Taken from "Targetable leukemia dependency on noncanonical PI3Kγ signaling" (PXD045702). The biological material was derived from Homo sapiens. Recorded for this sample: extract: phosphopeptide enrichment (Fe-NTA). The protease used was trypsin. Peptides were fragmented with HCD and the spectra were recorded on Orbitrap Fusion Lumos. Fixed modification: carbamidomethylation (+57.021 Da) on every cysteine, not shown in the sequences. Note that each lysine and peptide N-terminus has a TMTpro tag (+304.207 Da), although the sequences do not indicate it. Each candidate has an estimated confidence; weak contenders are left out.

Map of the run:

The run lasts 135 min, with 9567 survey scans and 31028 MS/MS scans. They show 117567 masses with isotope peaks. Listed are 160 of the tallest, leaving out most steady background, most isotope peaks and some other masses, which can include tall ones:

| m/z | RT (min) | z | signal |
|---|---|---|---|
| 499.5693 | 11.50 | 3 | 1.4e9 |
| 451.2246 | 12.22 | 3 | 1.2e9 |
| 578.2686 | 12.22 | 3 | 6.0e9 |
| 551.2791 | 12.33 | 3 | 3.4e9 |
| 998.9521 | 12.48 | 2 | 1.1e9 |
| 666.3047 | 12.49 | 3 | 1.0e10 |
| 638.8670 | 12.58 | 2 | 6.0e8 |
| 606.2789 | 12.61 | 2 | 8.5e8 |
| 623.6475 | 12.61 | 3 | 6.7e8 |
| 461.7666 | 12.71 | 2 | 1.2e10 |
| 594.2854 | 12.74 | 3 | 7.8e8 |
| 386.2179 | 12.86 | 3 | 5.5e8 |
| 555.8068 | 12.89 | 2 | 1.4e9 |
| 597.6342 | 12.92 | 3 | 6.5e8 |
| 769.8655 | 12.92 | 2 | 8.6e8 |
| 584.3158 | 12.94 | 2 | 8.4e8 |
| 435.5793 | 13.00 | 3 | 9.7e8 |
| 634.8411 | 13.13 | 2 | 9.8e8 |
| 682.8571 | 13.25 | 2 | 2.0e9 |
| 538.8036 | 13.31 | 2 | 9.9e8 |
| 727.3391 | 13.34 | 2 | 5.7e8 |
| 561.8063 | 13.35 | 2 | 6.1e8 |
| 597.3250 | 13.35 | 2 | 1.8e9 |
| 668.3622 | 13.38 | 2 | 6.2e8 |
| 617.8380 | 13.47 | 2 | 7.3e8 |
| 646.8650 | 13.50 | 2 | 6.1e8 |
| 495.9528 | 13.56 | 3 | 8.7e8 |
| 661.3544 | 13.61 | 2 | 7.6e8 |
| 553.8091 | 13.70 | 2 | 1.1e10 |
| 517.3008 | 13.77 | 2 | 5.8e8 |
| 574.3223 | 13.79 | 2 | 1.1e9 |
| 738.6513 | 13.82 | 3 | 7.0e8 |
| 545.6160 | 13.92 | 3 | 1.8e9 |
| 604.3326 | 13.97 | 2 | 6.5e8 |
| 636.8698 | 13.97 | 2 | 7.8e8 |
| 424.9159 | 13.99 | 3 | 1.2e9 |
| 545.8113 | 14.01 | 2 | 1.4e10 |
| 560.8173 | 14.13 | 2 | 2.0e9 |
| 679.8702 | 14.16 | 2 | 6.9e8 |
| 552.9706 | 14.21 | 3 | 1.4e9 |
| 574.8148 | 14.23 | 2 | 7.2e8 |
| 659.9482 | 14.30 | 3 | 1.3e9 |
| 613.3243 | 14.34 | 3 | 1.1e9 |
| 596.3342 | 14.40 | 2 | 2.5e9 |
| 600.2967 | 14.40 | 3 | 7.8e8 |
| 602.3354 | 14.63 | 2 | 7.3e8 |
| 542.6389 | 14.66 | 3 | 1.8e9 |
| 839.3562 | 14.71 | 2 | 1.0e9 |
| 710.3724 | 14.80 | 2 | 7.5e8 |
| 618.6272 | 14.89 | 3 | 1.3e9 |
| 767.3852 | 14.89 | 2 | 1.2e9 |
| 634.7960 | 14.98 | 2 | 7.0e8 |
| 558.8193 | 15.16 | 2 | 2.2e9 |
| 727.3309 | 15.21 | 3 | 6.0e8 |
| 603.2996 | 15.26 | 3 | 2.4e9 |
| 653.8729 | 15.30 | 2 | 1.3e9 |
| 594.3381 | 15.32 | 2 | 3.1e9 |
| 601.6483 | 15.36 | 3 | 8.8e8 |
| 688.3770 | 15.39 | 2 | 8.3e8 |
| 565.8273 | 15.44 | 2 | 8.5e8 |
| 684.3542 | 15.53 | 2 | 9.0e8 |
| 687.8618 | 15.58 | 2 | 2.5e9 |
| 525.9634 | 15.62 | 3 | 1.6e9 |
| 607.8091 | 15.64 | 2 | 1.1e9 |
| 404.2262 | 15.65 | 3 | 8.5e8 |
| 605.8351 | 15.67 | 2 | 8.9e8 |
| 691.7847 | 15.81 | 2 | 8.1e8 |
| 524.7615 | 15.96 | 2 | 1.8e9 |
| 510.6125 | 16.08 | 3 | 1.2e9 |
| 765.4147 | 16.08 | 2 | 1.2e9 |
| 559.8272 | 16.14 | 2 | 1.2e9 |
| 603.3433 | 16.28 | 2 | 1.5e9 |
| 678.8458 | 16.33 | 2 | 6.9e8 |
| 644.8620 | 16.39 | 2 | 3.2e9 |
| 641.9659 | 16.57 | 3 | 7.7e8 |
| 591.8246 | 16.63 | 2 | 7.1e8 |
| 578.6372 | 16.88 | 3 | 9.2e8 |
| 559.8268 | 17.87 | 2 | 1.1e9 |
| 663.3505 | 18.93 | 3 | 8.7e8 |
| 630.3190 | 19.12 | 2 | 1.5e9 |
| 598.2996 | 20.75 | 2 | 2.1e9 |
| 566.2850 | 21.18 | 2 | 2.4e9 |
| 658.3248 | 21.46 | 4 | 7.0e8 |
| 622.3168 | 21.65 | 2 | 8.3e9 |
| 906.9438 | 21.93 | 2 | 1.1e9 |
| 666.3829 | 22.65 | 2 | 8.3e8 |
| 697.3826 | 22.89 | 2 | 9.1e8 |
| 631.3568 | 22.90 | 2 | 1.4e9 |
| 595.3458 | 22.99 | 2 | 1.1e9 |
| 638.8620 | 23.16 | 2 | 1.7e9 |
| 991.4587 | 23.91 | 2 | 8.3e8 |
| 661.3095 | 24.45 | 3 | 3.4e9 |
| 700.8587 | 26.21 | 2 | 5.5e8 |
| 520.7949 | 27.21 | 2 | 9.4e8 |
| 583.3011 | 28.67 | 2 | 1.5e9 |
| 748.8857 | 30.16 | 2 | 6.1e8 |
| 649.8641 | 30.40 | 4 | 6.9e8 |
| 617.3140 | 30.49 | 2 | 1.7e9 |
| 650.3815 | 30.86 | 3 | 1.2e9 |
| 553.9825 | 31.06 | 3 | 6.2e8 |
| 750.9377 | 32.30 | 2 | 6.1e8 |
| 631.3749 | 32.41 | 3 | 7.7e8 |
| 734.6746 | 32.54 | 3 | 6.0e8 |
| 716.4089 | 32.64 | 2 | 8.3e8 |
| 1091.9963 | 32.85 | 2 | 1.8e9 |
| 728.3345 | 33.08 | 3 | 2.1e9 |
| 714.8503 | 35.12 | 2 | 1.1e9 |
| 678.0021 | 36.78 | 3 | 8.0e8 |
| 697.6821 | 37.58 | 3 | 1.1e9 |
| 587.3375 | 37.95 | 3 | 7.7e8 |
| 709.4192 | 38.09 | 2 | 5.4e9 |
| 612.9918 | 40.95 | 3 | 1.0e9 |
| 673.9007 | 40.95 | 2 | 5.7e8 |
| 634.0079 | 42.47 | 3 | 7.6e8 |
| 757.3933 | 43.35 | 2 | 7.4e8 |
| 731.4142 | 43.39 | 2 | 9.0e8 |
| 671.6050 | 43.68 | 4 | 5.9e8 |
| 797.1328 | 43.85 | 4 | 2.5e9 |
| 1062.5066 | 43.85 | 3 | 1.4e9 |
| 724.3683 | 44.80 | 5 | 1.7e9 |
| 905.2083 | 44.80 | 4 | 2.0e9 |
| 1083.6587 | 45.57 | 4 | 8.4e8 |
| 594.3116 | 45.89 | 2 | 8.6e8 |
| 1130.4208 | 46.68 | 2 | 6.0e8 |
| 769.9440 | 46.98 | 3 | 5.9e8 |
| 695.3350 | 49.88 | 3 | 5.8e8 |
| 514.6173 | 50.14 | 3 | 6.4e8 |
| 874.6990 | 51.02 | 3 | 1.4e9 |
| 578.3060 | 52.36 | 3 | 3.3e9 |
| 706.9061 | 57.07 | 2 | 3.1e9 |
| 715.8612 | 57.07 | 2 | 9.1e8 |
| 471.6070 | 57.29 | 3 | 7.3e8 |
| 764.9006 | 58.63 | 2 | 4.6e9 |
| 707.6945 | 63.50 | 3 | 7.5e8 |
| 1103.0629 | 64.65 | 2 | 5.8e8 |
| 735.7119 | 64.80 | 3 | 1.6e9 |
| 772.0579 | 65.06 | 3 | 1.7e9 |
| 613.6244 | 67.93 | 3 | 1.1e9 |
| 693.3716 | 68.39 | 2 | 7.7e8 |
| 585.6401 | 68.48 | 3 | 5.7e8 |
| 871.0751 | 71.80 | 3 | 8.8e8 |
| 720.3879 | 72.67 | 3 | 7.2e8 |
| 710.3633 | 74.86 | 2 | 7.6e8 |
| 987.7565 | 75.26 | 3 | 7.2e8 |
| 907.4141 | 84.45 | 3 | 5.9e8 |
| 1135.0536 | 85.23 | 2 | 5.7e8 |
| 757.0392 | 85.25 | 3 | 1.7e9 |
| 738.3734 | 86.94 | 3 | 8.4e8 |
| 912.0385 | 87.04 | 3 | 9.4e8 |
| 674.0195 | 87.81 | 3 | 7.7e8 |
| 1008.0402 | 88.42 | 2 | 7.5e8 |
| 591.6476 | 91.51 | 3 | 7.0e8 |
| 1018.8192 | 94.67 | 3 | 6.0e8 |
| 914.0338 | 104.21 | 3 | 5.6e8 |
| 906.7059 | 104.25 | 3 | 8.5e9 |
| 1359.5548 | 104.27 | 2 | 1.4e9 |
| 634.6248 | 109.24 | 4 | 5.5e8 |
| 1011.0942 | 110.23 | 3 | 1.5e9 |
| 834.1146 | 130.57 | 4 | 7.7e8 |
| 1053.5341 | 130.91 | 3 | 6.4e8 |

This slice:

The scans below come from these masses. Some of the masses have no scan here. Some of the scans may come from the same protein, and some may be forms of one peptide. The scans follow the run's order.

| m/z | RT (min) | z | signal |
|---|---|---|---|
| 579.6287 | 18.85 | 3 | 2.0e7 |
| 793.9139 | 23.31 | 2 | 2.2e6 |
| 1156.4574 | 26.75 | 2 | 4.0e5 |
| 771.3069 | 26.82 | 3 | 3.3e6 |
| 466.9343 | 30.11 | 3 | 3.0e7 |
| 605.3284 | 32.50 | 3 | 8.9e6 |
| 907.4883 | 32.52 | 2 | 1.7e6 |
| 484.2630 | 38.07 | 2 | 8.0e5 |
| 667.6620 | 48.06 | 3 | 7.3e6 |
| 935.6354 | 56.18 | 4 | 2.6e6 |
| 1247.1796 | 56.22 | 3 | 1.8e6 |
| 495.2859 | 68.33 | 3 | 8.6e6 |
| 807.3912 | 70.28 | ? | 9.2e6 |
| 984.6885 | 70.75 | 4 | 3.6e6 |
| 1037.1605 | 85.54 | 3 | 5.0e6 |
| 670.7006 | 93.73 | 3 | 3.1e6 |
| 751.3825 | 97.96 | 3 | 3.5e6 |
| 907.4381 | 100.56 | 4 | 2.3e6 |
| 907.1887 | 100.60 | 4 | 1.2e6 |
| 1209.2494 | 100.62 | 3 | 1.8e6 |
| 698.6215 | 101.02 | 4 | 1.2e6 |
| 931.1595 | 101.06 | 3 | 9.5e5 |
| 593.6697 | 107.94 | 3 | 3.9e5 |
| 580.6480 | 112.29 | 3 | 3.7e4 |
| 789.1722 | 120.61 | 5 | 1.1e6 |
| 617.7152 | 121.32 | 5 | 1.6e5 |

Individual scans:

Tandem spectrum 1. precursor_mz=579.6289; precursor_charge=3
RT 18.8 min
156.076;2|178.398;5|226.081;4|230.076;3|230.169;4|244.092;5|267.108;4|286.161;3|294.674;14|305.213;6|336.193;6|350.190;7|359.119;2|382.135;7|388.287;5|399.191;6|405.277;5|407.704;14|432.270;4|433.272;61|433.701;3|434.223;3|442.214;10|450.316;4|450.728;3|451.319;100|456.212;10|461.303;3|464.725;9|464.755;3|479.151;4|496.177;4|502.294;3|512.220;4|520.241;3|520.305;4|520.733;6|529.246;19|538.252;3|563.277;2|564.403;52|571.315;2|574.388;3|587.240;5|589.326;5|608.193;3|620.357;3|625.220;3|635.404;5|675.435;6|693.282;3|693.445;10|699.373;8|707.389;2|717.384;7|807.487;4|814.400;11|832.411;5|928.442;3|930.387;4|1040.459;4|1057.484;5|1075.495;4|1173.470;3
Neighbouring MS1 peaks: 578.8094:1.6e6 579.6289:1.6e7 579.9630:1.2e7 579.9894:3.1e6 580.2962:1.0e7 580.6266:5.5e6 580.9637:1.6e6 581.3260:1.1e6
Possible identities:
#1 QSS(+79.97)QDNELK | very likely
Source protein: Peptidyl-prolyl cis-trans isomerase G (PPIG, Q13427)
Peak assignments:
m/z 451.319: y1
m/z 564.403: y2
m/z 693.445: y3
m/z 807.487: y4
m/z 433.272: b1
m/z 520.305: b2
m/z 930.387: b5
m/z 1173.470: b7
m/z 675.435: y3-H2O
m/z 502.294: b2-H2O
m/z 589.326: b3-H3PO4
m/z 717.384: b4-H3PO4
m/z 832.411: b5-H3PO4
m/z 1075.495: b7-H3PO4
m/z 405.277: a1
m/z 230.076: int DN
m/z 244.092: int QD
m/z 359.119: int DNE
m/z 305.213: intact tag

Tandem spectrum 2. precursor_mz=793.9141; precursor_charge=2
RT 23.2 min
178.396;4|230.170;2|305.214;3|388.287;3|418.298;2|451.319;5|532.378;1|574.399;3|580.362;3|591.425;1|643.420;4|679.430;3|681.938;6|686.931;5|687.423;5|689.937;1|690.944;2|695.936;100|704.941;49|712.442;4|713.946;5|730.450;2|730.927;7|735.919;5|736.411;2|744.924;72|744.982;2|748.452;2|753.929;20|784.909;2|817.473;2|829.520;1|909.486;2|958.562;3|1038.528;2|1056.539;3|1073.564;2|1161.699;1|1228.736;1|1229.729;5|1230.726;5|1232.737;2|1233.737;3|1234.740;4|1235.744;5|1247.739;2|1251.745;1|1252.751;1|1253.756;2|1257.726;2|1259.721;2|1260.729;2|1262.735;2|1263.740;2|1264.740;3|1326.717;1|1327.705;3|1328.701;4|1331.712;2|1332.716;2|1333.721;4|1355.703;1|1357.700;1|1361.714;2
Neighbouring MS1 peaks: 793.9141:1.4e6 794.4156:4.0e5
Possible identities:
#1 IRS(+79.97)S(+79.97)VEK | near certain
Source protein: Peptidyl-prolyl cis-trans isomerase G (PPIG, Q13427)
Peak assignments:
m/z 451.319: y1
m/z 580.362: y2
m/z 679.430: y3
m/z 418.298: b1
m/z 574.399: b2
m/z 748.452: y4-H3PO4
m/z 643.420: b3-H3PO4
m/z 909.486: b5-H3PO4
m/z 1038.528: b6-H3PO4
m/z 744.924: precursor-H3PO4^2
m/z 784.909: precursor-H2O^2
m/z 305.214: intact tag

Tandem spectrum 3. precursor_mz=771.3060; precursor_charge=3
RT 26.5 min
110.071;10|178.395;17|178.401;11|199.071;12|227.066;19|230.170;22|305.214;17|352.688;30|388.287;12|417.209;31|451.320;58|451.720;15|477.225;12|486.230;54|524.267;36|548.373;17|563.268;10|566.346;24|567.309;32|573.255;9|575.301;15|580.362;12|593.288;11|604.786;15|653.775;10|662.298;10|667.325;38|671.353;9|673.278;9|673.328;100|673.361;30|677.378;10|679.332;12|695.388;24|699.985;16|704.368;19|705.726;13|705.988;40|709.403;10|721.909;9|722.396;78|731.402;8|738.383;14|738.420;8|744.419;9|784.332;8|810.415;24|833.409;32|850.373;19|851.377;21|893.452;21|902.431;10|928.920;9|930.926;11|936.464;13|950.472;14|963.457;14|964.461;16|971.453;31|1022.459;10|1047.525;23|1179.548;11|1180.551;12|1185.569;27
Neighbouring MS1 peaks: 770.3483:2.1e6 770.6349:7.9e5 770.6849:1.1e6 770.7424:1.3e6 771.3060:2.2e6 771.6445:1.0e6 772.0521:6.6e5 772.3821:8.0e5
Possible identities:
#1 FDHES(+79.97)S(+79.97)PGT(+79.97)DEDK | near certain
Source protein: Peptidyl-prolyl cis-trans isomerase G (PPIG, Q13427)
Peak assignments:
m/z 451.320: y1
m/z 566.346: y2
m/z 695.388: y3
m/z 810.415: y4
m/z 573.255: y7^2
m/z 567.309: b2
m/z 704.368: b3
m/z 352.688: b3^2
m/z 833.409: b4
m/z 417.209: b4^2
m/z 677.378: y3-H2O
m/z 893.452: y5-H3PO4
m/z 950.472: y6-H3PO4
m/z 1047.525: y7-H3PO4
m/z 524.267: y7-H3PO4^2
m/z 902.431: b5-H3PO4
m/z 451.720: b5-H3PO4^2
m/z 110.071: imm. H
m/z 305.214: intact tag

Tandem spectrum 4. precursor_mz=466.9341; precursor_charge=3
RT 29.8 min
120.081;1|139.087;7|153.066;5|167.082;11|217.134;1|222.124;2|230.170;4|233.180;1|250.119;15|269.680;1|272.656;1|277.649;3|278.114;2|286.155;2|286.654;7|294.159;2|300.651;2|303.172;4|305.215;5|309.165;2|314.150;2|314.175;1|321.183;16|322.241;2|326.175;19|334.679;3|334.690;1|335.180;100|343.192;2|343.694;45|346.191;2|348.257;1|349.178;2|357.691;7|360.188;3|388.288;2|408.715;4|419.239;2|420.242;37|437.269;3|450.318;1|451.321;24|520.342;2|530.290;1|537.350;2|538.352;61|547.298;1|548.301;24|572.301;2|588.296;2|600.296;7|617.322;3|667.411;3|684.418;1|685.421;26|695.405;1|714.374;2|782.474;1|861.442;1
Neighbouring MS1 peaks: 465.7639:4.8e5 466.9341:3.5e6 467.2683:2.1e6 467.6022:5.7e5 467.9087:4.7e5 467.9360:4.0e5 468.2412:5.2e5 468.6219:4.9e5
Possible identities:
#1 DQS(-18.01)PFSK | very likely
Source protein: Peptidyl-prolyl cis-trans isomerase G (PPIG, Q13427)
Peak assignments:
m/z 451.321: y1
m/z 538.352: y2
m/z 269.680: y2^2
m/z 685.421: y3
m/z 782.474: y4
m/z 420.242: b1
m/z 548.301: b2
m/z 617.322: b3
m/z 714.374: b4
m/z 861.442: b5
m/z 520.342: y2-H2O
m/z 667.411: y3-H2O
m/z 530.290: b2-H2O
m/z 600.296: b3-NH3
m/z 314.150: int S(-18.01)PF
m/z 120.081: imm. F
m/z 305.215: intact tag

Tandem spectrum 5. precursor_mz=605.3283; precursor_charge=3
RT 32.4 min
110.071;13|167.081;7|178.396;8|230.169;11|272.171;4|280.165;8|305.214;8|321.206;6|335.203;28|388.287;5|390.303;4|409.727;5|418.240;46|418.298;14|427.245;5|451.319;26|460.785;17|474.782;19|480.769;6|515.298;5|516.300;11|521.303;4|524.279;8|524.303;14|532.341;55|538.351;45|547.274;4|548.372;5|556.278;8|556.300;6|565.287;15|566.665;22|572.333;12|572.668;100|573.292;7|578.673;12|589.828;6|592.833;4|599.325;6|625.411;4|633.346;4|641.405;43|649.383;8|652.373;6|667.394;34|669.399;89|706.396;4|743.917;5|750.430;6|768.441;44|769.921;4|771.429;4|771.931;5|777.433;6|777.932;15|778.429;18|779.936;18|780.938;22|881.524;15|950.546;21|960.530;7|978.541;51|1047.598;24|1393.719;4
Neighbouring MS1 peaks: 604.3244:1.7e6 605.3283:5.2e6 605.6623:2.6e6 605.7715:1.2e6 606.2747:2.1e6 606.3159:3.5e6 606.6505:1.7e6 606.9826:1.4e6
Possible identities:
#1 LNHPS(+79.97)LTESK | near certain
Source protein: Centromere protein R (ITGB3BP, Q13352)
Peak assignments:
m/z 451.319: y1
m/z 538.351: y2
m/z 667.394: y3
m/z 768.441: y4
m/z 881.524: y5
m/z 573.292: y7^2
m/z 418.298: b1
m/z 532.341: b2
m/z 669.399: b3
m/z 335.203: b3^2
m/z 649.383: y3-H2O
m/z 750.430: y4-H2O
m/z 950.546: y6-H3PO4
m/z 1047.598: y7-H3PO4
m/z 524.303: y7-H3PO4^2
m/z 592.833: y8-H3PO4^2
m/z 652.373: b3-NH3
m/z 418.240: b5-H3PO4^2
m/z 474.782: b6-H3PO4^2
m/z 565.287: b7-H2O^2
m/z 589.828: b8-H3PO4^2
m/z 633.346: b9-H3PO4^2
m/z 390.303: a1
m/z 641.405: a3
m/z 572.668: precursor-H3PO4^3
m/z 599.325: precursor-H2O^3
m/z 110.071: imm. H
m/z 305.214: intact tag

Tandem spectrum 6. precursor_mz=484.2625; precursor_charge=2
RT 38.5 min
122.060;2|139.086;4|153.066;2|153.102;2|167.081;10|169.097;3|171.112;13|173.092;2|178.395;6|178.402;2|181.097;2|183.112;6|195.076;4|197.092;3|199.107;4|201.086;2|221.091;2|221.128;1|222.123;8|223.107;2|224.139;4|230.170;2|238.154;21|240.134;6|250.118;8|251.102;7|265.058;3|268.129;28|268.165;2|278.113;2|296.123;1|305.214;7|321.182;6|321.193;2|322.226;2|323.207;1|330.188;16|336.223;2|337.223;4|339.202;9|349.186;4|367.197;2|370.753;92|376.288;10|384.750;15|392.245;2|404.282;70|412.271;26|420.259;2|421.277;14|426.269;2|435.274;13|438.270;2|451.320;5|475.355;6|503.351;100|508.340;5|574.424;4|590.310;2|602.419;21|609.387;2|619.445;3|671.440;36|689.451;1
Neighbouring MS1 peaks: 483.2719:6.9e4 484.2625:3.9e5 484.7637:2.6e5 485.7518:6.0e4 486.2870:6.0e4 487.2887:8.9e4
Possible identities: unknown

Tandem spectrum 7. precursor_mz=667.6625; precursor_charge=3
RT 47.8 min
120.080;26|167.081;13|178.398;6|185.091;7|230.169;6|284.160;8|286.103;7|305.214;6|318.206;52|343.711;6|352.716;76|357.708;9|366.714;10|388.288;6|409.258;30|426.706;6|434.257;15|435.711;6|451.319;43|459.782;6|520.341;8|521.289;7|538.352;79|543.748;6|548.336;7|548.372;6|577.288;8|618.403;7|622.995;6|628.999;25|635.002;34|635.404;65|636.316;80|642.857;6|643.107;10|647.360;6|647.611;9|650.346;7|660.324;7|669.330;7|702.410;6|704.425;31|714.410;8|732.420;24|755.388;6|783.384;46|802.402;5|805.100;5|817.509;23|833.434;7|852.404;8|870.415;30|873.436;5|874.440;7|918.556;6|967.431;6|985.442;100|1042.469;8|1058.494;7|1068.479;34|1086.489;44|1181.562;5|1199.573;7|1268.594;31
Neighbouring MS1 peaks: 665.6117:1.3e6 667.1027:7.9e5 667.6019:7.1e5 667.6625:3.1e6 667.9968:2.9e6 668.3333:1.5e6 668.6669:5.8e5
Possible identities:
#1 ESDFSDTLS(+79.97)PSK | near certain
Source protein: Sarcolemmal membrane-associated protein (SLMAP, Q14BN4)
Peak assignments:
m/z 451.319: y1
m/z 538.352: y2
m/z 635.404: y3
m/z 318.206: y3^2
m/z 802.402: y4
m/z 434.257: b1
m/z 521.289: b2
m/z 636.316: b3
m/z 783.384: b4
m/z 870.415: b5
m/z 985.442: b6
m/z 1086.489: b7
m/z 1199.573: b8
m/z 520.341: y2-H2O
m/z 704.425: y4-H3PO4
m/z 352.716: y4-H3PO4^2
m/z 817.509: y5-H3PO4
m/z 409.258: y5-H3PO4^2
m/z 918.556: y6-H3PO4
m/z 459.782: y6-H3PO4^2
m/z 852.404: b5-H2O
m/z 967.431: b6-H2O
m/z 1068.479: b7-H2O
m/z 1181.562: b8-H2O
m/z 1268.594: b9-H3PO4
m/z 755.388: a4
m/z 1058.494: a7
m/z 635.002: precursor-H3PO4^3
m/z 167.081: int PS-H2O
m/z 185.091: int PS
m/z 120.080: imm. F
m/z 305.214: intact tag

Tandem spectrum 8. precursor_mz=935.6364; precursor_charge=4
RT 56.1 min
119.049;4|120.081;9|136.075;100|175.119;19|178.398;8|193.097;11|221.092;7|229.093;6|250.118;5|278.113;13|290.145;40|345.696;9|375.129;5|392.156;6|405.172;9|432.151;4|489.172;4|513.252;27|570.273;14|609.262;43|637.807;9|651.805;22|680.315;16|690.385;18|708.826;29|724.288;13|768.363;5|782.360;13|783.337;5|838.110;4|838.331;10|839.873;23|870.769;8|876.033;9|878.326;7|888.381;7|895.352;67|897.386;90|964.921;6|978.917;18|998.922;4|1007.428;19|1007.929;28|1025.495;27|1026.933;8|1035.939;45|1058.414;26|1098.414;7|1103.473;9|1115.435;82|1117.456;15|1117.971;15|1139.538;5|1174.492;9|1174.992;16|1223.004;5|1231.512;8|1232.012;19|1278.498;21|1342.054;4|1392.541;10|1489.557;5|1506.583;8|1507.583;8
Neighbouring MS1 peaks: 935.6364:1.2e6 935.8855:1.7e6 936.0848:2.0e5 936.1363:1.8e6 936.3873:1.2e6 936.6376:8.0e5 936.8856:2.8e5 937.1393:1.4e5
Possible identities:
#1 RGGDGYDGGYGGFDDYGGYNNYGYGNDGFDDR | near certain
Source protein: Heterogeneous nuclear ribonucleoprotein H3 (HNRNPH3, P31942)
Peak assignments:
m/z 175.119: y1
m/z 290.145: y2
m/z 405.172: y3
m/z 609.262: y5
m/z 724.288: y6
m/z 838.331: y7
m/z 895.352: y8
m/z 1058.414: y9
m/z 1115.435: y10
m/z 1278.498: y11
m/z 1392.541: y12
m/z 1506.583: y13
m/z 690.385: b4
m/z 345.696: b4^2
m/z 1025.495: b7
m/z 513.252: b7^2
m/z 1139.538: b9
m/z 570.273: b9^2
m/z 651.805: b10^2
m/z 680.315: b11^2
m/z 708.826: b12^2
m/z 782.360: b13^2
m/z 839.873: b14^2
m/z 897.386: b15^2
m/z 978.917: b16^2
m/z 1007.428: b17^2
m/z 1035.939: b18^2
m/z 1174.492: b20^2
m/z 1231.512: b21^2
m/z 878.326: y8-NH3
m/z 1098.414: y10-NH3
m/z 1489.557: y13-NH3
m/z 888.381: b15-H2O^2
m/z 998.922: b17-NH3^2
m/z 1026.933: b18-H2O^2
m/z 1223.004: b21-NH3^2
m/z 193.097: int GY-CO
m/z 221.092: int GY
m/z 229.093: int NN
m/z 250.118: int YN-CO
m/z 278.113: int YN
m/z 392.156: int YNN
m/z 120.081: imm. F
m/z 136.075: imm. Y
m/z 1007.929: b17^2 13C
m/z 1174.992: b20^2 13C
m/z 1232.012: b21^2 13C
m/z 1507.583: y13 13C

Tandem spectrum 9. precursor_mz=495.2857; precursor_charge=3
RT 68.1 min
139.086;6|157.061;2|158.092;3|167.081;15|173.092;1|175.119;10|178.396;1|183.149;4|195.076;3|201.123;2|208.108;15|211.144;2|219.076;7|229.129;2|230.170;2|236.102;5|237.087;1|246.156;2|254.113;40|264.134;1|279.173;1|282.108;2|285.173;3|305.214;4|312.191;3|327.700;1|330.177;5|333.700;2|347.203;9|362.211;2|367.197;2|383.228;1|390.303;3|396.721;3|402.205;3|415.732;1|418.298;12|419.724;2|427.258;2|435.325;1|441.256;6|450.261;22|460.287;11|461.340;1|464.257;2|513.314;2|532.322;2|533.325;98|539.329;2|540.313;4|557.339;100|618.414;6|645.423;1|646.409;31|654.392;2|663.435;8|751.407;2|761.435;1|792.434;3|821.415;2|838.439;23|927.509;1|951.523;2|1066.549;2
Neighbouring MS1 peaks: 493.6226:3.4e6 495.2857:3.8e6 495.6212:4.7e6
Possible identities:
#1 LDIDS(-18.01)PPITAR | very likely
Source protein: Pyruvate kinase PKM (PKM, P14618)
Peak assignments:
m/z 175.119: y1
m/z 246.156: y2
m/z 347.203: y3
m/z 460.287: y4
m/z 557.339: y5
m/z 279.173: y5^2
m/z 654.392: y6
m/z 327.700: y6^2
m/z 362.211: y7^2
m/z 838.439: y8
m/z 419.724: y8^2
m/z 951.523: y9
m/z 1066.549: y10
m/z 418.298: b1
m/z 533.325: b2
m/z 646.409: b3
m/z 761.435: b4
m/z 927.509: b6
m/z 158.092: y1-NH3
m/z 229.129: y2-NH3
m/z 330.177: y3-NH3
m/z 539.329: y5-H2O
m/z 540.313: y5-NH3
m/z 821.415: y8-NH3
m/z 390.303: a1
m/z 618.414: a3
m/z 139.086: int S(-18.01)P-CO
m/z 167.081: int S(-18.01)P
m/z 173.092: int TA
m/z 183.149: int PI-CO
m/z 211.144: int PI
m/z 264.134: int S(-18.01)PP
m/z 282.108: int DS(-18.01)P
m/z 312.191: int PIT
m/z 383.228: int PITA
m/z 305.214: intact tag

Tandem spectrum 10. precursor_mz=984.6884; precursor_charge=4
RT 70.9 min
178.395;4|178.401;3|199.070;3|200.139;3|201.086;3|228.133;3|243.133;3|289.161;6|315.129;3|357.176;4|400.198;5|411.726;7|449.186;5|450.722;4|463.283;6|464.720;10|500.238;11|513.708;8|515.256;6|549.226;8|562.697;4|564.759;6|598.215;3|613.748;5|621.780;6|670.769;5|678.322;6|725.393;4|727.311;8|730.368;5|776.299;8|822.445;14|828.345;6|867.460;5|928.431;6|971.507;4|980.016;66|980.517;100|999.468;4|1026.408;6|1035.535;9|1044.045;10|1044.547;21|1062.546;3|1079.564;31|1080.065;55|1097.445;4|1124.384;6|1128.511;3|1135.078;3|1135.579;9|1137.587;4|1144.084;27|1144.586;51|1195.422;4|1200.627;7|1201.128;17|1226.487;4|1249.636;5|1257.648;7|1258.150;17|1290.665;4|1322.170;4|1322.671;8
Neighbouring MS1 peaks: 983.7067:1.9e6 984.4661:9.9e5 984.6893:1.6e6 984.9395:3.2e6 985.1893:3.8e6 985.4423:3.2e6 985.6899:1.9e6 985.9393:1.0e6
Possible identities:
#1 SAS(+79.97)S(+79.97)ES(+79.97)EAENLEAQPQSTVRPEEIPPIPENR | very likely
Source protein: Peptidyl-prolyl cis-trans isomerase G (PPIG, Q13427)
Peak assignments:
m/z 289.161: y2
m/z 515.256: y4
m/z 725.393: y6
m/z 822.445: y7
m/z 411.726: y7^2
m/z 1290.665: y11
m/z 867.460: y15^2
m/z 980.016: y17^2
m/z 1044.045: y18^2
m/z 1079.564: y19^2
m/z 1144.084: y20^2
m/z 1200.627: y21^2
m/z 1257.648: y22^2
m/z 1322.170: y23^2
m/z 463.283: b2
m/z 971.507: y17-NH3^2
m/z 1035.535: y18-NH3^2
m/z 1135.078: y20-H2O^2
m/z 1135.579: y20-NH3^2
m/z 828.345: b5-H3PO4
m/z 1124.384: b7-H3PO4
m/z 1195.422: b8-H3PO4
m/z 315.129: int AEN
m/z 357.176: int ENL
m/z 980.517: y17^2 13C
m/z 1044.547: y18^2 13C
m/z 1080.065: y19^2 13C
m/z 1144.586: y20^2 13C
m/z 1201.128: y21^2 13C
m/z 1258.150: y22^2 13C
m/z 1322.671: y23^2 13C

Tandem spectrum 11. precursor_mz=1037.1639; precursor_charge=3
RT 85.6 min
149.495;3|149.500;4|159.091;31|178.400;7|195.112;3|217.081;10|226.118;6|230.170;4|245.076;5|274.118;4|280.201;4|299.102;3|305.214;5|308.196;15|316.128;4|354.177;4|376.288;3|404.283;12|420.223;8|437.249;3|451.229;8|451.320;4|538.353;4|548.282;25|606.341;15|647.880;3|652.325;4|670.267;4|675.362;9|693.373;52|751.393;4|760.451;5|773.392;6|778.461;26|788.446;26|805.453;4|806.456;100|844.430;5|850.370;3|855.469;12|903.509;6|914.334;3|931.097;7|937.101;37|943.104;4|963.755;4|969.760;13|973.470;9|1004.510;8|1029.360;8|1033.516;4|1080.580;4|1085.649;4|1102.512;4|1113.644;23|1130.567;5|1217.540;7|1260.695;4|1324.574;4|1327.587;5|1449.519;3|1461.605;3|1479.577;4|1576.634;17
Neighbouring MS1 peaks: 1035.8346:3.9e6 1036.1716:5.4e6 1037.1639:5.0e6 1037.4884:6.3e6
Possible identities:
#1 VSDSIPPLPPPQQPQAEEDEDDWES | very likely
Source protein: WASH complex subunit 1 (WASHC1, A8K0Z3) (or a close relative)
Peak assignments:
m/z 1449.519: y12
m/z 404.283: b1
m/z 606.341: b3
m/z 693.373: b4
m/z 806.456: b5
m/z 903.509: b6
m/z 1113.644: b8
m/z 217.081: y2-H2O
m/z 675.362: b4-H2O
m/z 788.446: b5-H2O
m/z 376.288: a1
m/z 778.461: a5
m/z 1085.649: a8
m/z 195.112: int PP
m/z 226.118: int PQ
m/z 245.076: int ED
m/z 308.196: int IPP
m/z 316.128: int WE
m/z 354.177: int PQQ
m/z 420.223: int PPPQ
m/z 451.229: int PPQQ
m/z 548.282: int PPPQQ
m/z 670.267: int PQAEED
m/z 159.091: imm. W
m/z 305.214: intact tag

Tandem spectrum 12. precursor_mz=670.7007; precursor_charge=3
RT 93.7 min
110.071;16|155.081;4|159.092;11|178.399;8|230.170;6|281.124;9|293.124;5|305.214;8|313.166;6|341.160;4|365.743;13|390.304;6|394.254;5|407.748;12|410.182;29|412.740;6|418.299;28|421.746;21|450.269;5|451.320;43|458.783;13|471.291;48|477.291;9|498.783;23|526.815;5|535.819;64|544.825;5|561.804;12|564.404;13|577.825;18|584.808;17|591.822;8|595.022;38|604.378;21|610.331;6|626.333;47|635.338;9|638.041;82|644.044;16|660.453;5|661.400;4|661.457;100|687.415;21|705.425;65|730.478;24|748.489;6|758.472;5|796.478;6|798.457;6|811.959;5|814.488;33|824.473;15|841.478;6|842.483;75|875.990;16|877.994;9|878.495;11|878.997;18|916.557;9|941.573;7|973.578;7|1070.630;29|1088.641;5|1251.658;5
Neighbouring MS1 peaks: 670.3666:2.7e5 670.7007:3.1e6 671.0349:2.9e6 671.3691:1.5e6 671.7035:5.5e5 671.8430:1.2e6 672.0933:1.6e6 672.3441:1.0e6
Possible identities:
#1 IWTHPGWS(+79.97)PLK | near certain
Source protein: U4/U6 small nuclear ribonucleoprotein Prp4 (PRPF4, O43172)
Peak assignments:
m/z 451.320: y1
m/z 564.404: y2
m/z 661.457: y3
m/z 584.808: y7^2
m/z 418.299: b1
m/z 604.378: b2
m/z 705.425: b3
m/z 842.483: b4
m/z 421.746: b4^2
m/z 498.783: b6^2
m/z 591.822: b7^2
m/z 730.478: y4-H3PO4
m/z 365.743: y4-H3PO4^2
m/z 916.557: y5-H3PO4
m/z 458.783: y5-H3PO4^2
m/z 973.578: y6-H3PO4
m/z 1070.630: y7-H3PO4
m/z 535.819: y7-H3PO4^2
m/z 687.415: b3-H2O
m/z 824.473: b4-H2O
m/z 412.740: b4-H2O^2
m/z 1251.658: b8-H3PO4
m/z 626.333: b8-H3PO4^2
m/z 390.304: a1
m/z 814.488: a4
m/z 638.041: precursor-H3PO4^3
m/z 155.081: int PG
m/z 341.160: int PGW
m/z 110.071: imm. H
m/z 159.092: imm. W
m/z 305.214: intact tag

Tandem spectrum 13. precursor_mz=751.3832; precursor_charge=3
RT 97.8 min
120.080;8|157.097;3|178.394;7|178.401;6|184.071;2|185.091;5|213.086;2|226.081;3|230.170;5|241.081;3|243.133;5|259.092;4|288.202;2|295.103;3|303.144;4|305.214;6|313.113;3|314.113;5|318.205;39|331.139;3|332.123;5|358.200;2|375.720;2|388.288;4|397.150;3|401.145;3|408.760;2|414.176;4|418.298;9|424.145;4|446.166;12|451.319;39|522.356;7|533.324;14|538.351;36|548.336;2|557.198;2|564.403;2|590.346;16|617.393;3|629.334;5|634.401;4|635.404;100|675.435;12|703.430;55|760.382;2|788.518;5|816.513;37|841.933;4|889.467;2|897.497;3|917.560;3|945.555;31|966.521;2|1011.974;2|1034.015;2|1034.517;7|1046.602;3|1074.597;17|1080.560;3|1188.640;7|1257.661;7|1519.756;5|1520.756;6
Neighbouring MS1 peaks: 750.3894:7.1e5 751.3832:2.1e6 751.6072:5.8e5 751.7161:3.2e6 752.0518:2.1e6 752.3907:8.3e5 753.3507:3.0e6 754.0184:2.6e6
Possible identities:
#1 LDGLLEENS(+79.97)FDPSK | near certain
Source protein: Centromere protein R (ITGB3BP, Q13352)
Peak assignments:
m/z 451.319: y1
m/z 538.351: y2
m/z 635.404: y3
m/z 318.205: y3^2
m/z 375.720: y4^2
m/z 897.497: y5
m/z 418.298: b1
m/z 533.324: b2
m/z 590.346: b3
m/z 703.430: b4
m/z 816.513: b5
m/z 945.555: b6
m/z 1074.597: b7
m/z 1188.640: b8
m/z 617.393: y3-H2O
m/z 966.521: y6-H3PO4
m/z 1080.560: y7-H3PO4
m/z 1257.661: b9-H3PO4
m/z 1519.756: b11-H3PO4
m/z 675.435: a4
m/z 788.518: a5
m/z 917.560: a6
m/z 1046.602: a7
m/z 157.097: int PS-CO
m/z 185.091: int PS
m/z 213.086: int DP
m/z 241.081: int EE-H2O
m/z 243.133: int LE
m/z 259.092: int EE
m/z 120.080: imm. F
m/z 305.214: intact tag
m/z 1520.756: b11-H3PO4 13C

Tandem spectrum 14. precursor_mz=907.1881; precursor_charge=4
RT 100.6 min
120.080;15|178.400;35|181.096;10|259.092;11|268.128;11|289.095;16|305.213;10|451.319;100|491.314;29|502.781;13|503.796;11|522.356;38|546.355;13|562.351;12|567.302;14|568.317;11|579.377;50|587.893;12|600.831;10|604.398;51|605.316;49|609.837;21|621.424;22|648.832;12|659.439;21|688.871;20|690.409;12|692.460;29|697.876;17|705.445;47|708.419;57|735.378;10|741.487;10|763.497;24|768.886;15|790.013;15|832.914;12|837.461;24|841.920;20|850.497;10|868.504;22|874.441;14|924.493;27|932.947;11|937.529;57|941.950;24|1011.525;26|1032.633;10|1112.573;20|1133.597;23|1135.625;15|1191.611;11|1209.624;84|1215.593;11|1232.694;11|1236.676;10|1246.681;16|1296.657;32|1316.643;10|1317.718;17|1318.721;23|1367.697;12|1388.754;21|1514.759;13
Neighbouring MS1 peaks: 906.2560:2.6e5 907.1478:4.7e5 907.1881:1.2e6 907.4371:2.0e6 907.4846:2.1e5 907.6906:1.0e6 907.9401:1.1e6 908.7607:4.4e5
Possible identities:
#1 SVITYS(+79.97)PTTGTCQMSLFASPTSSEEQK | near certain
Source protein: Centromere protein R (ITGB3BP, Q13352)
Peak assignments:
m/z 451.319: y1
m/z 579.377: y2
m/z 708.419: y3
m/z 837.461: y4
m/z 924.493: y5
m/z 1011.525: y6
m/z 1112.573: y7
m/z 1209.624: y8
m/z 605.316: y8^2
m/z 1296.657: y9
m/z 648.832: y9^2
m/z 1367.697: y10
m/z 1514.759: y11
m/z 491.314: b2
m/z 604.398: b3
m/z 705.445: b4
m/z 868.504: b5
m/z 562.351: y2-NH3
m/z 690.409: y3-H2O
m/z 1191.611: y8-H2O
m/z 850.497: b5-H2O
m/z 937.529: b6-H3PO4
m/z 1135.625: b8-H3PO4
m/z 1215.593: b8-H2O
m/z 1236.676: b9-H3PO4
m/z 1316.643: b9-H2O
m/z 259.092: int EE
m/z 289.095: int CQ
m/z 120.080: imm. F
m/z 305.213: intact tag

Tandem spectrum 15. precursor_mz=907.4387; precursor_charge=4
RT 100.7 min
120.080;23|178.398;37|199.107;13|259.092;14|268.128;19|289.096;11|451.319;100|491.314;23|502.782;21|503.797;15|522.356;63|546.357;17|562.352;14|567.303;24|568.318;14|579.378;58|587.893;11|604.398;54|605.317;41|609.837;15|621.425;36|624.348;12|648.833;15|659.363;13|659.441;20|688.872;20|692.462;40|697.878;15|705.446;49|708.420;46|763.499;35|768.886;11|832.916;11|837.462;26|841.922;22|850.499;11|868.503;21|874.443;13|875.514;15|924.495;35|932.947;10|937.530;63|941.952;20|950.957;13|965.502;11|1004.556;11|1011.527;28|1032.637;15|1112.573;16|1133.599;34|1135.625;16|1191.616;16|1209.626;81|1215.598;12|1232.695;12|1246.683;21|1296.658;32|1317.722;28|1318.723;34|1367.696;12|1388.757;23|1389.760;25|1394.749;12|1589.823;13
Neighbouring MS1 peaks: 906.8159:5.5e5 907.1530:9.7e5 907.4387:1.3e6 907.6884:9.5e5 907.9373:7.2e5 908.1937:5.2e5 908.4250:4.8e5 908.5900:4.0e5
Possible identities:
#1 SVITYS(+79.97)PTTGTCQMSLFASPTSSEEQK with an M+1 precursor | near certain
Source protein: Centromere protein R (ITGB3BP, Q13352)
Peak assignments:
m/z 451.319: y1
m/z 579.378: y2
m/z 708.420: y3
m/z 837.462: y4
m/z 924.495: y5
m/z 1011.527: y6
m/z 1112.573: y7
m/z 1209.626: y8
m/z 605.317: y8^2
m/z 1296.658: y9
m/z 648.833: y9^2
m/z 1367.696: y10
m/z 491.314: b2
m/z 604.398: b3
m/z 705.446: b4
m/z 868.503: b5
m/z 562.352: y2-NH3
m/z 1191.616: y8-H2O
m/z 850.499: b5-H2O
m/z 937.530: b6-H3PO4
m/z 1135.625: b8-H3PO4
m/z 1215.598: b8-H2O
m/z 1394.749: b11-H3PO4
m/z 199.107: int PT
m/z 259.092: int EE
m/z 289.096: int CQ
m/z 120.080: imm. F

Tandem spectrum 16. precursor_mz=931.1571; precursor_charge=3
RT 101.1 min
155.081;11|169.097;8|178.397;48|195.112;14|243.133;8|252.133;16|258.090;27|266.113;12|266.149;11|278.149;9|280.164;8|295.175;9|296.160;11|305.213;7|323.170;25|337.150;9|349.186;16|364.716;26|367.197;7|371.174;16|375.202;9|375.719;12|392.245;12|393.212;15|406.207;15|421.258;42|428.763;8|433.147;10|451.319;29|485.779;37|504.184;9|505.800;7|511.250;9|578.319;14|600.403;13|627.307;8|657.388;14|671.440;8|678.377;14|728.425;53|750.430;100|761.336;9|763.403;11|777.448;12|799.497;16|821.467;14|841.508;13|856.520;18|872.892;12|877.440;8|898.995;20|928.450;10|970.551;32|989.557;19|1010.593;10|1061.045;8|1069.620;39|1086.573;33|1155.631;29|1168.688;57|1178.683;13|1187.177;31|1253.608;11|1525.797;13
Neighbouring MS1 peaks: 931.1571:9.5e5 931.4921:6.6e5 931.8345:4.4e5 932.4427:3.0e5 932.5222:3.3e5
Possible identities:
#1 SPPAALEVVPCIPS(+79.97)PAAPSDK | near certain
Source protein: SMC5-SMC6 complex localization factor protein 2 (SLF2, Q8IX21)
Peak assignments:
m/z 451.319: y1
m/z 750.430: y4
m/z 375.719: y4^2
m/z 821.467: y5
m/z 989.557: y7
m/z 1253.608: y9
m/z 627.307: y9^2
m/z 392.245: b1
m/z 657.388: b4
m/z 728.425: b5
m/z 841.508: b6
m/z 970.551: b7
m/z 1069.620: b8
m/z 1168.688: b9
m/z 1155.631: y9-H3PO4
m/z 578.319: y9-H3PO4^2
m/z 1525.797: y12-H3PO4
m/z 763.403: y12-H3PO4^2
m/z 169.097: int PA
m/z 195.112: int PP
m/z 243.133: int LE
m/z 258.090: int PC
m/z 266.149: int PPA
m/z 371.174: int PCI
m/z 433.147: int PS(+79.97)PA
m/z 504.184: int PS(+79.97)PAA
m/z 305.213: intact tag

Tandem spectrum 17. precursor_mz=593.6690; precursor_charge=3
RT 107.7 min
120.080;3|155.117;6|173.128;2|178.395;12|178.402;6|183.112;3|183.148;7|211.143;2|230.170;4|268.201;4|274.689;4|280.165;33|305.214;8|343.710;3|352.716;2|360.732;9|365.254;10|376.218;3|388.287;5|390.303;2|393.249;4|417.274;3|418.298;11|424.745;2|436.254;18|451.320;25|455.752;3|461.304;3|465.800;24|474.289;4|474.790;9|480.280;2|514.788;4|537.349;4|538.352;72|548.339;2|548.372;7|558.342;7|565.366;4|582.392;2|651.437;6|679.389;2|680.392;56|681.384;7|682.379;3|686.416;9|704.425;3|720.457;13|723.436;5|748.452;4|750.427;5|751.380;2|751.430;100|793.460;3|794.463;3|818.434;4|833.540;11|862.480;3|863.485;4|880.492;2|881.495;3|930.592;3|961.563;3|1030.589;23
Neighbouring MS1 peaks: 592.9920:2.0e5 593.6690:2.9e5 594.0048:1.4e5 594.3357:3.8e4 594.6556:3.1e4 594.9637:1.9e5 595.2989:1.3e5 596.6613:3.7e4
Possible identities:
#1 LFDAPLS(+79.97)ISK | near certain
Source protein: WASH complex subunit 1 (WASHC1, A8K0Z3) (or a close relative)
Peak assignments:
m/z 451.320: y1
m/z 538.352: y2
m/z 651.437: y3
m/z 818.434: y4
m/z 514.788: y6^2
m/z 418.298: b1
m/z 565.366: b2
m/z 680.392: b3
m/z 751.430: b4
m/z 961.563: b6
m/z 720.457: y4-H3PO4
m/z 360.732: y4-H3PO4^2
m/z 833.540: y5-H3PO4
m/z 417.274: y5-H3PO4^2
m/z 930.592: y6-H3PO4
m/z 465.800: y6-H3PO4^2
m/z 1030.589: b7-H3PO4
m/z 390.303: a1
m/z 723.436: a4
m/z 183.148: int PL-CO
m/z 211.143: int PL
m/z 120.080: imm. F
m/z 305.214: intact tag

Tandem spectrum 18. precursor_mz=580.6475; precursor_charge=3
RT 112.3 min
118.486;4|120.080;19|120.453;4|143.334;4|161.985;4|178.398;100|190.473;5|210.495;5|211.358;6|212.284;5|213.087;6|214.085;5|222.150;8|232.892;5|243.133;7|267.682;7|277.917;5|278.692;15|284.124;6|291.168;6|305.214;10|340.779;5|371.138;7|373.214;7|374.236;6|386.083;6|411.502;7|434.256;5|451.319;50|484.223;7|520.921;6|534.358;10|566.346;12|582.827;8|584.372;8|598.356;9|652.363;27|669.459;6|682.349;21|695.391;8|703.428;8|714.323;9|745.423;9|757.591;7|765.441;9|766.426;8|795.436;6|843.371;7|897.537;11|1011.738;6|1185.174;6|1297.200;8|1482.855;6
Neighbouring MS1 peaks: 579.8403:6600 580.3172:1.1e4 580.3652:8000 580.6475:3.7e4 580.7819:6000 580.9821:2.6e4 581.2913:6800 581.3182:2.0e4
Possible identities:
#1 S(+79.97)PIIEAFM(+15.99)K | near certain
Source protein: SMC5-SMC6 complex localization factor protein 2 (SLF2, Q8IX21)
Peak assignments:
m/z 451.319: y1
m/z 598.356: y2
m/z 745.423: y3
m/z 373.214: y3^2
m/z 682.349: b3
m/z 795.436: b4
m/z 534.358: y2-CH4SO
m/z 291.168: y2-NH3^2
m/z 584.372: b3-H3PO4
m/z 897.537: b6-H3PO4
m/z 120.080: imm. F
m/z 305.214: intact tag

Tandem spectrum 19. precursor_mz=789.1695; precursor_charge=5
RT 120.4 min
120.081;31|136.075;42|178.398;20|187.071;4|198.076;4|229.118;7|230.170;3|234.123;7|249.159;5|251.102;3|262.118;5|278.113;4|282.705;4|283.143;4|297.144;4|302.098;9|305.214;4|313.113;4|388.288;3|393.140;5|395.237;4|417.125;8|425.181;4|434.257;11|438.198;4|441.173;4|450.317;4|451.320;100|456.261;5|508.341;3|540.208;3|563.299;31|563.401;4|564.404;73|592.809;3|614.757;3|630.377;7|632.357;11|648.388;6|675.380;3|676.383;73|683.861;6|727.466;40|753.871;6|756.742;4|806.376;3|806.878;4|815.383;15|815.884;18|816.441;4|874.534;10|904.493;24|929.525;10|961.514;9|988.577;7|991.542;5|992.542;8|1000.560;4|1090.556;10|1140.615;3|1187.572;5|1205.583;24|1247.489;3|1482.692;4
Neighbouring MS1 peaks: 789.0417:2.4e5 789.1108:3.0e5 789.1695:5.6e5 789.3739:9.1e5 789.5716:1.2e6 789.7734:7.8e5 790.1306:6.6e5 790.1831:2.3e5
Possible identities:
#1 EELLDGEDYNFLQGASDQESNGS(+79.97)ANFYIK | long shot
#2 EELLDGEDYNFLQGASDQES(+79.97)NGSANFYIK | long shot
#3 EELLDGEDYNFLQGAS(+79.97)DQESNGSANFYIK | long shot
Localization is not certain.
Source protein: MBT domain-containing protein 1 (MBTD1, Q05BQ5)
Peak assignments for the leading candidate:
m/z 451.320: y1
m/z 564.404: y2
m/z 282.705: y2^2
m/z 727.466: y3
m/z 874.534: y4
m/z 988.577: y5
m/z 434.257: b1
m/z 563.299: b2
m/z 676.383: b3
m/z 904.493: b5
m/z 961.514: b6
m/z 1090.556: b7
m/z 1205.583: b8
m/z 1482.692: b10
m/z 1187.572: b8-H2O
m/z 648.388: a3
m/z 187.071: int GE
m/z 229.118: int LD
m/z 234.123: int NF-CO
m/z 262.118: int NF
m/z 278.113: int YN
m/z 302.098: int DGE
m/z 393.140: int DYN
m/z 417.125: int DGED
m/z 425.181: int YNF
m/z 540.208: int DYNF
m/z 120.081: imm. F
m/z 136.075: imm. Y
m/z 305.214: intact tag

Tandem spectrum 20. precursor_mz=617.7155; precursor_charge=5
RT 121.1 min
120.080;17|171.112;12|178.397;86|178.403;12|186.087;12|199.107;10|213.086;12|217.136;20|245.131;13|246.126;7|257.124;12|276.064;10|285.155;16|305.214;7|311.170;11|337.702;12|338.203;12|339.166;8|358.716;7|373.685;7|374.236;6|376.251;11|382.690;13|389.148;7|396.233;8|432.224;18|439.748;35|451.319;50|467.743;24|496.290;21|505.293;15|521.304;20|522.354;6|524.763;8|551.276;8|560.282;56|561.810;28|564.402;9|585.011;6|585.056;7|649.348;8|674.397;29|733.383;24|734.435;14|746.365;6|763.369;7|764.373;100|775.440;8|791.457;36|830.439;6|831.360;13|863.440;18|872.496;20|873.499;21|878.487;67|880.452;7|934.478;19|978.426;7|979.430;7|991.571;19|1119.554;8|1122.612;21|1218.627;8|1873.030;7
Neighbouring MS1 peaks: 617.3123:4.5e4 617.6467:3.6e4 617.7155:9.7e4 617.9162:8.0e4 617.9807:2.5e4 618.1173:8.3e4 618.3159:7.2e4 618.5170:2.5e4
Possible identities:
#1 AEGSDVANAVLDGADCIMLSGET(-18.01)AK | likely
#2 AEGSDVANAVLDGADCIMLSGE(-18.01)TAK | long shot
Localization is not certain.
Source protein: Pyruvate kinase PKM (PKM, P14618)
Peak assignments for the leading candidate:
m/z 451.319: y1
m/z 522.354: y2
m/z 734.435: y4
m/z 791.457: y5
m/z 396.233: y5^2
m/z 878.487: y6
m/z 439.748: y6^2
m/z 991.571: y7
m/z 496.290: y7^2
m/z 1122.612: y8
m/z 561.810: y8^2
m/z 376.251: b1
m/z 505.293: b2
m/z 649.348: b4
m/z 764.373: b5
m/z 863.440: b6
m/z 934.478: b7
m/z 1119.554: b9
m/z 1218.627: b10
m/z 358.716: y4-H2O^2
m/z 746.365: b5-H2O
m/z 171.112: int VA
m/z 186.087: int AN
m/z 213.086: int ET(-18.01)
m/z 217.136: int IM-CO
m/z 245.131: int IM
m/z 257.124: int ANA
m/z 276.064: int DC
m/z 285.155: int VAN
m/z 389.148: int DCI
m/z 305.214: intact tag

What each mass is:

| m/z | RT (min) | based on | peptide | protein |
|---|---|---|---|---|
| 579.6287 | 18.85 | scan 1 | QSS(+79.97)QDNELK | PPIG |
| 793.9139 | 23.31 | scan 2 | IRS(+79.97)S(+79.97)VEK | PPIG |
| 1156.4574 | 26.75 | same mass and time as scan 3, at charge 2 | FDHES(+79.97)S(+79.97)PGT(+79.97)DEDK | PPIG |
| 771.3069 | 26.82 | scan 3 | FDHES(+79.97)S(+79.97)PGT(+79.97)DEDK | PPIG |
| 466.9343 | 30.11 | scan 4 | DQS(-18.01)PFSK | PPIG |
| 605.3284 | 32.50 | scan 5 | LNHPS(+79.97)LTESK | ITGB3BP |
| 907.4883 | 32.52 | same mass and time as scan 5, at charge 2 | LNHPS(+79.97)LTESK | ITGB3BP |
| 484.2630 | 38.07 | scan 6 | no label | - |
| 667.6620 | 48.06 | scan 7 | ESDFSDTLS(+79.97)PSK | SLMAP |
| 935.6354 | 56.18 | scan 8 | RGGDGYDGGYGGFDDYGGYNNYGYGNDGFDDR | HNRNPH3 |
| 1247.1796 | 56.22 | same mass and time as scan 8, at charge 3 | RGGDGYDGGYGGFDDYGGYNNYGYGNDGFDDR | HNRNPH3 |
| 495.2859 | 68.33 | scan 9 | LDIDS(-18.01)PPITAR | PKM |
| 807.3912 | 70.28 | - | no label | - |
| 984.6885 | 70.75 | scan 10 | SAS(+79.97)S(+79.97)ES(+79.97)EAENLEAQPQSTVRPEEIPPIPENR | PPIG |
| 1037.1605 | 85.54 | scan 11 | VSDSIPPLPPPQQPQAEEDEDDWES | WASHC1 (or a close relative) |
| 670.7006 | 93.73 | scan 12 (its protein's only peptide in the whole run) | IWTHPGWS(+79.97)PLK | PRPF4 (rests on one peptide) |
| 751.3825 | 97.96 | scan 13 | LDGLLEENS(+79.97)FDPSK | ITGB3BP |
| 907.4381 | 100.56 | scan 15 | SVITYS(+79.97)PTTGTCQMSLFASPTSSEEQK with an M+1 precursor | ITGB3BP |
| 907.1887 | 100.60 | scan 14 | SVITYS(+79.97)PTTGTCQMSLFASPTSSEEQK | ITGB3BP |
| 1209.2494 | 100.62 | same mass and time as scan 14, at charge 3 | SVITYS(+79.97)PTTGTCQMSLFASPTSSEEQK | ITGB3BP |
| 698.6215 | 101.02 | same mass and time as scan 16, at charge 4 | SPPAALEVVPCIPS(+79.97)PAAPSDK | SLF2 |
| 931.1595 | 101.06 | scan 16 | SPPAALEVVPCIPS(+79.97)PAAPSDK | SLF2 |
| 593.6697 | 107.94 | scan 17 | LFDAPLS(+79.97)ISK | WASHC1 (or a close relative) |
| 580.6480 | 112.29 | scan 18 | S(+79.97)PIIEAFM(+15.99)K | SLF2 |
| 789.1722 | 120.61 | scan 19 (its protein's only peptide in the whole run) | EELLDGEDYNFLQGASDQESNGS(+79.97)ANFYIK (site uncertain) | MBTD1 (rests on one peptide) |
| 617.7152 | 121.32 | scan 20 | AEGSDVANAVLDGADCIMLSGET(-18.01)AK (site uncertain) | PKM |

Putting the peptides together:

- Scans 1, 2, 3, 4 and 10: 5 peptides of Peptidyl-prolyl cis-trans isomerase G (PPIG, Q13427). These scans cover residues 254-284, 685-691, 694-702, 714-720 and 740-752 of its 754 residues.
- Scans 5, 13, 14 and 15: 3 peptides of Centromere protein R (ITGB3BP, Q13352). These scans cover residues 9-22, 28-54 and 67-76 of its 177 residues.
- Scans 9 and 20: 2 peptides of Pyruvate kinase PKM (PKM, P14618). These scans cover residues 33-43 and 343-367 of its 531 residues.
- Scans 11 and 17: 2 peptides of WASH complex subunit 1 (WASHC1, A8K0Z3). These scans cover residues 211-220 and 441-465 of its 465 residues. Each could also come from a close relative.
- Scans 16 and 18: 2 peptides of SMC5-SMC6 complex localization factor protein 2 (SLF2, Q8IX21). These scans cover residues 109-117 and 555-575 of its 1173 residues.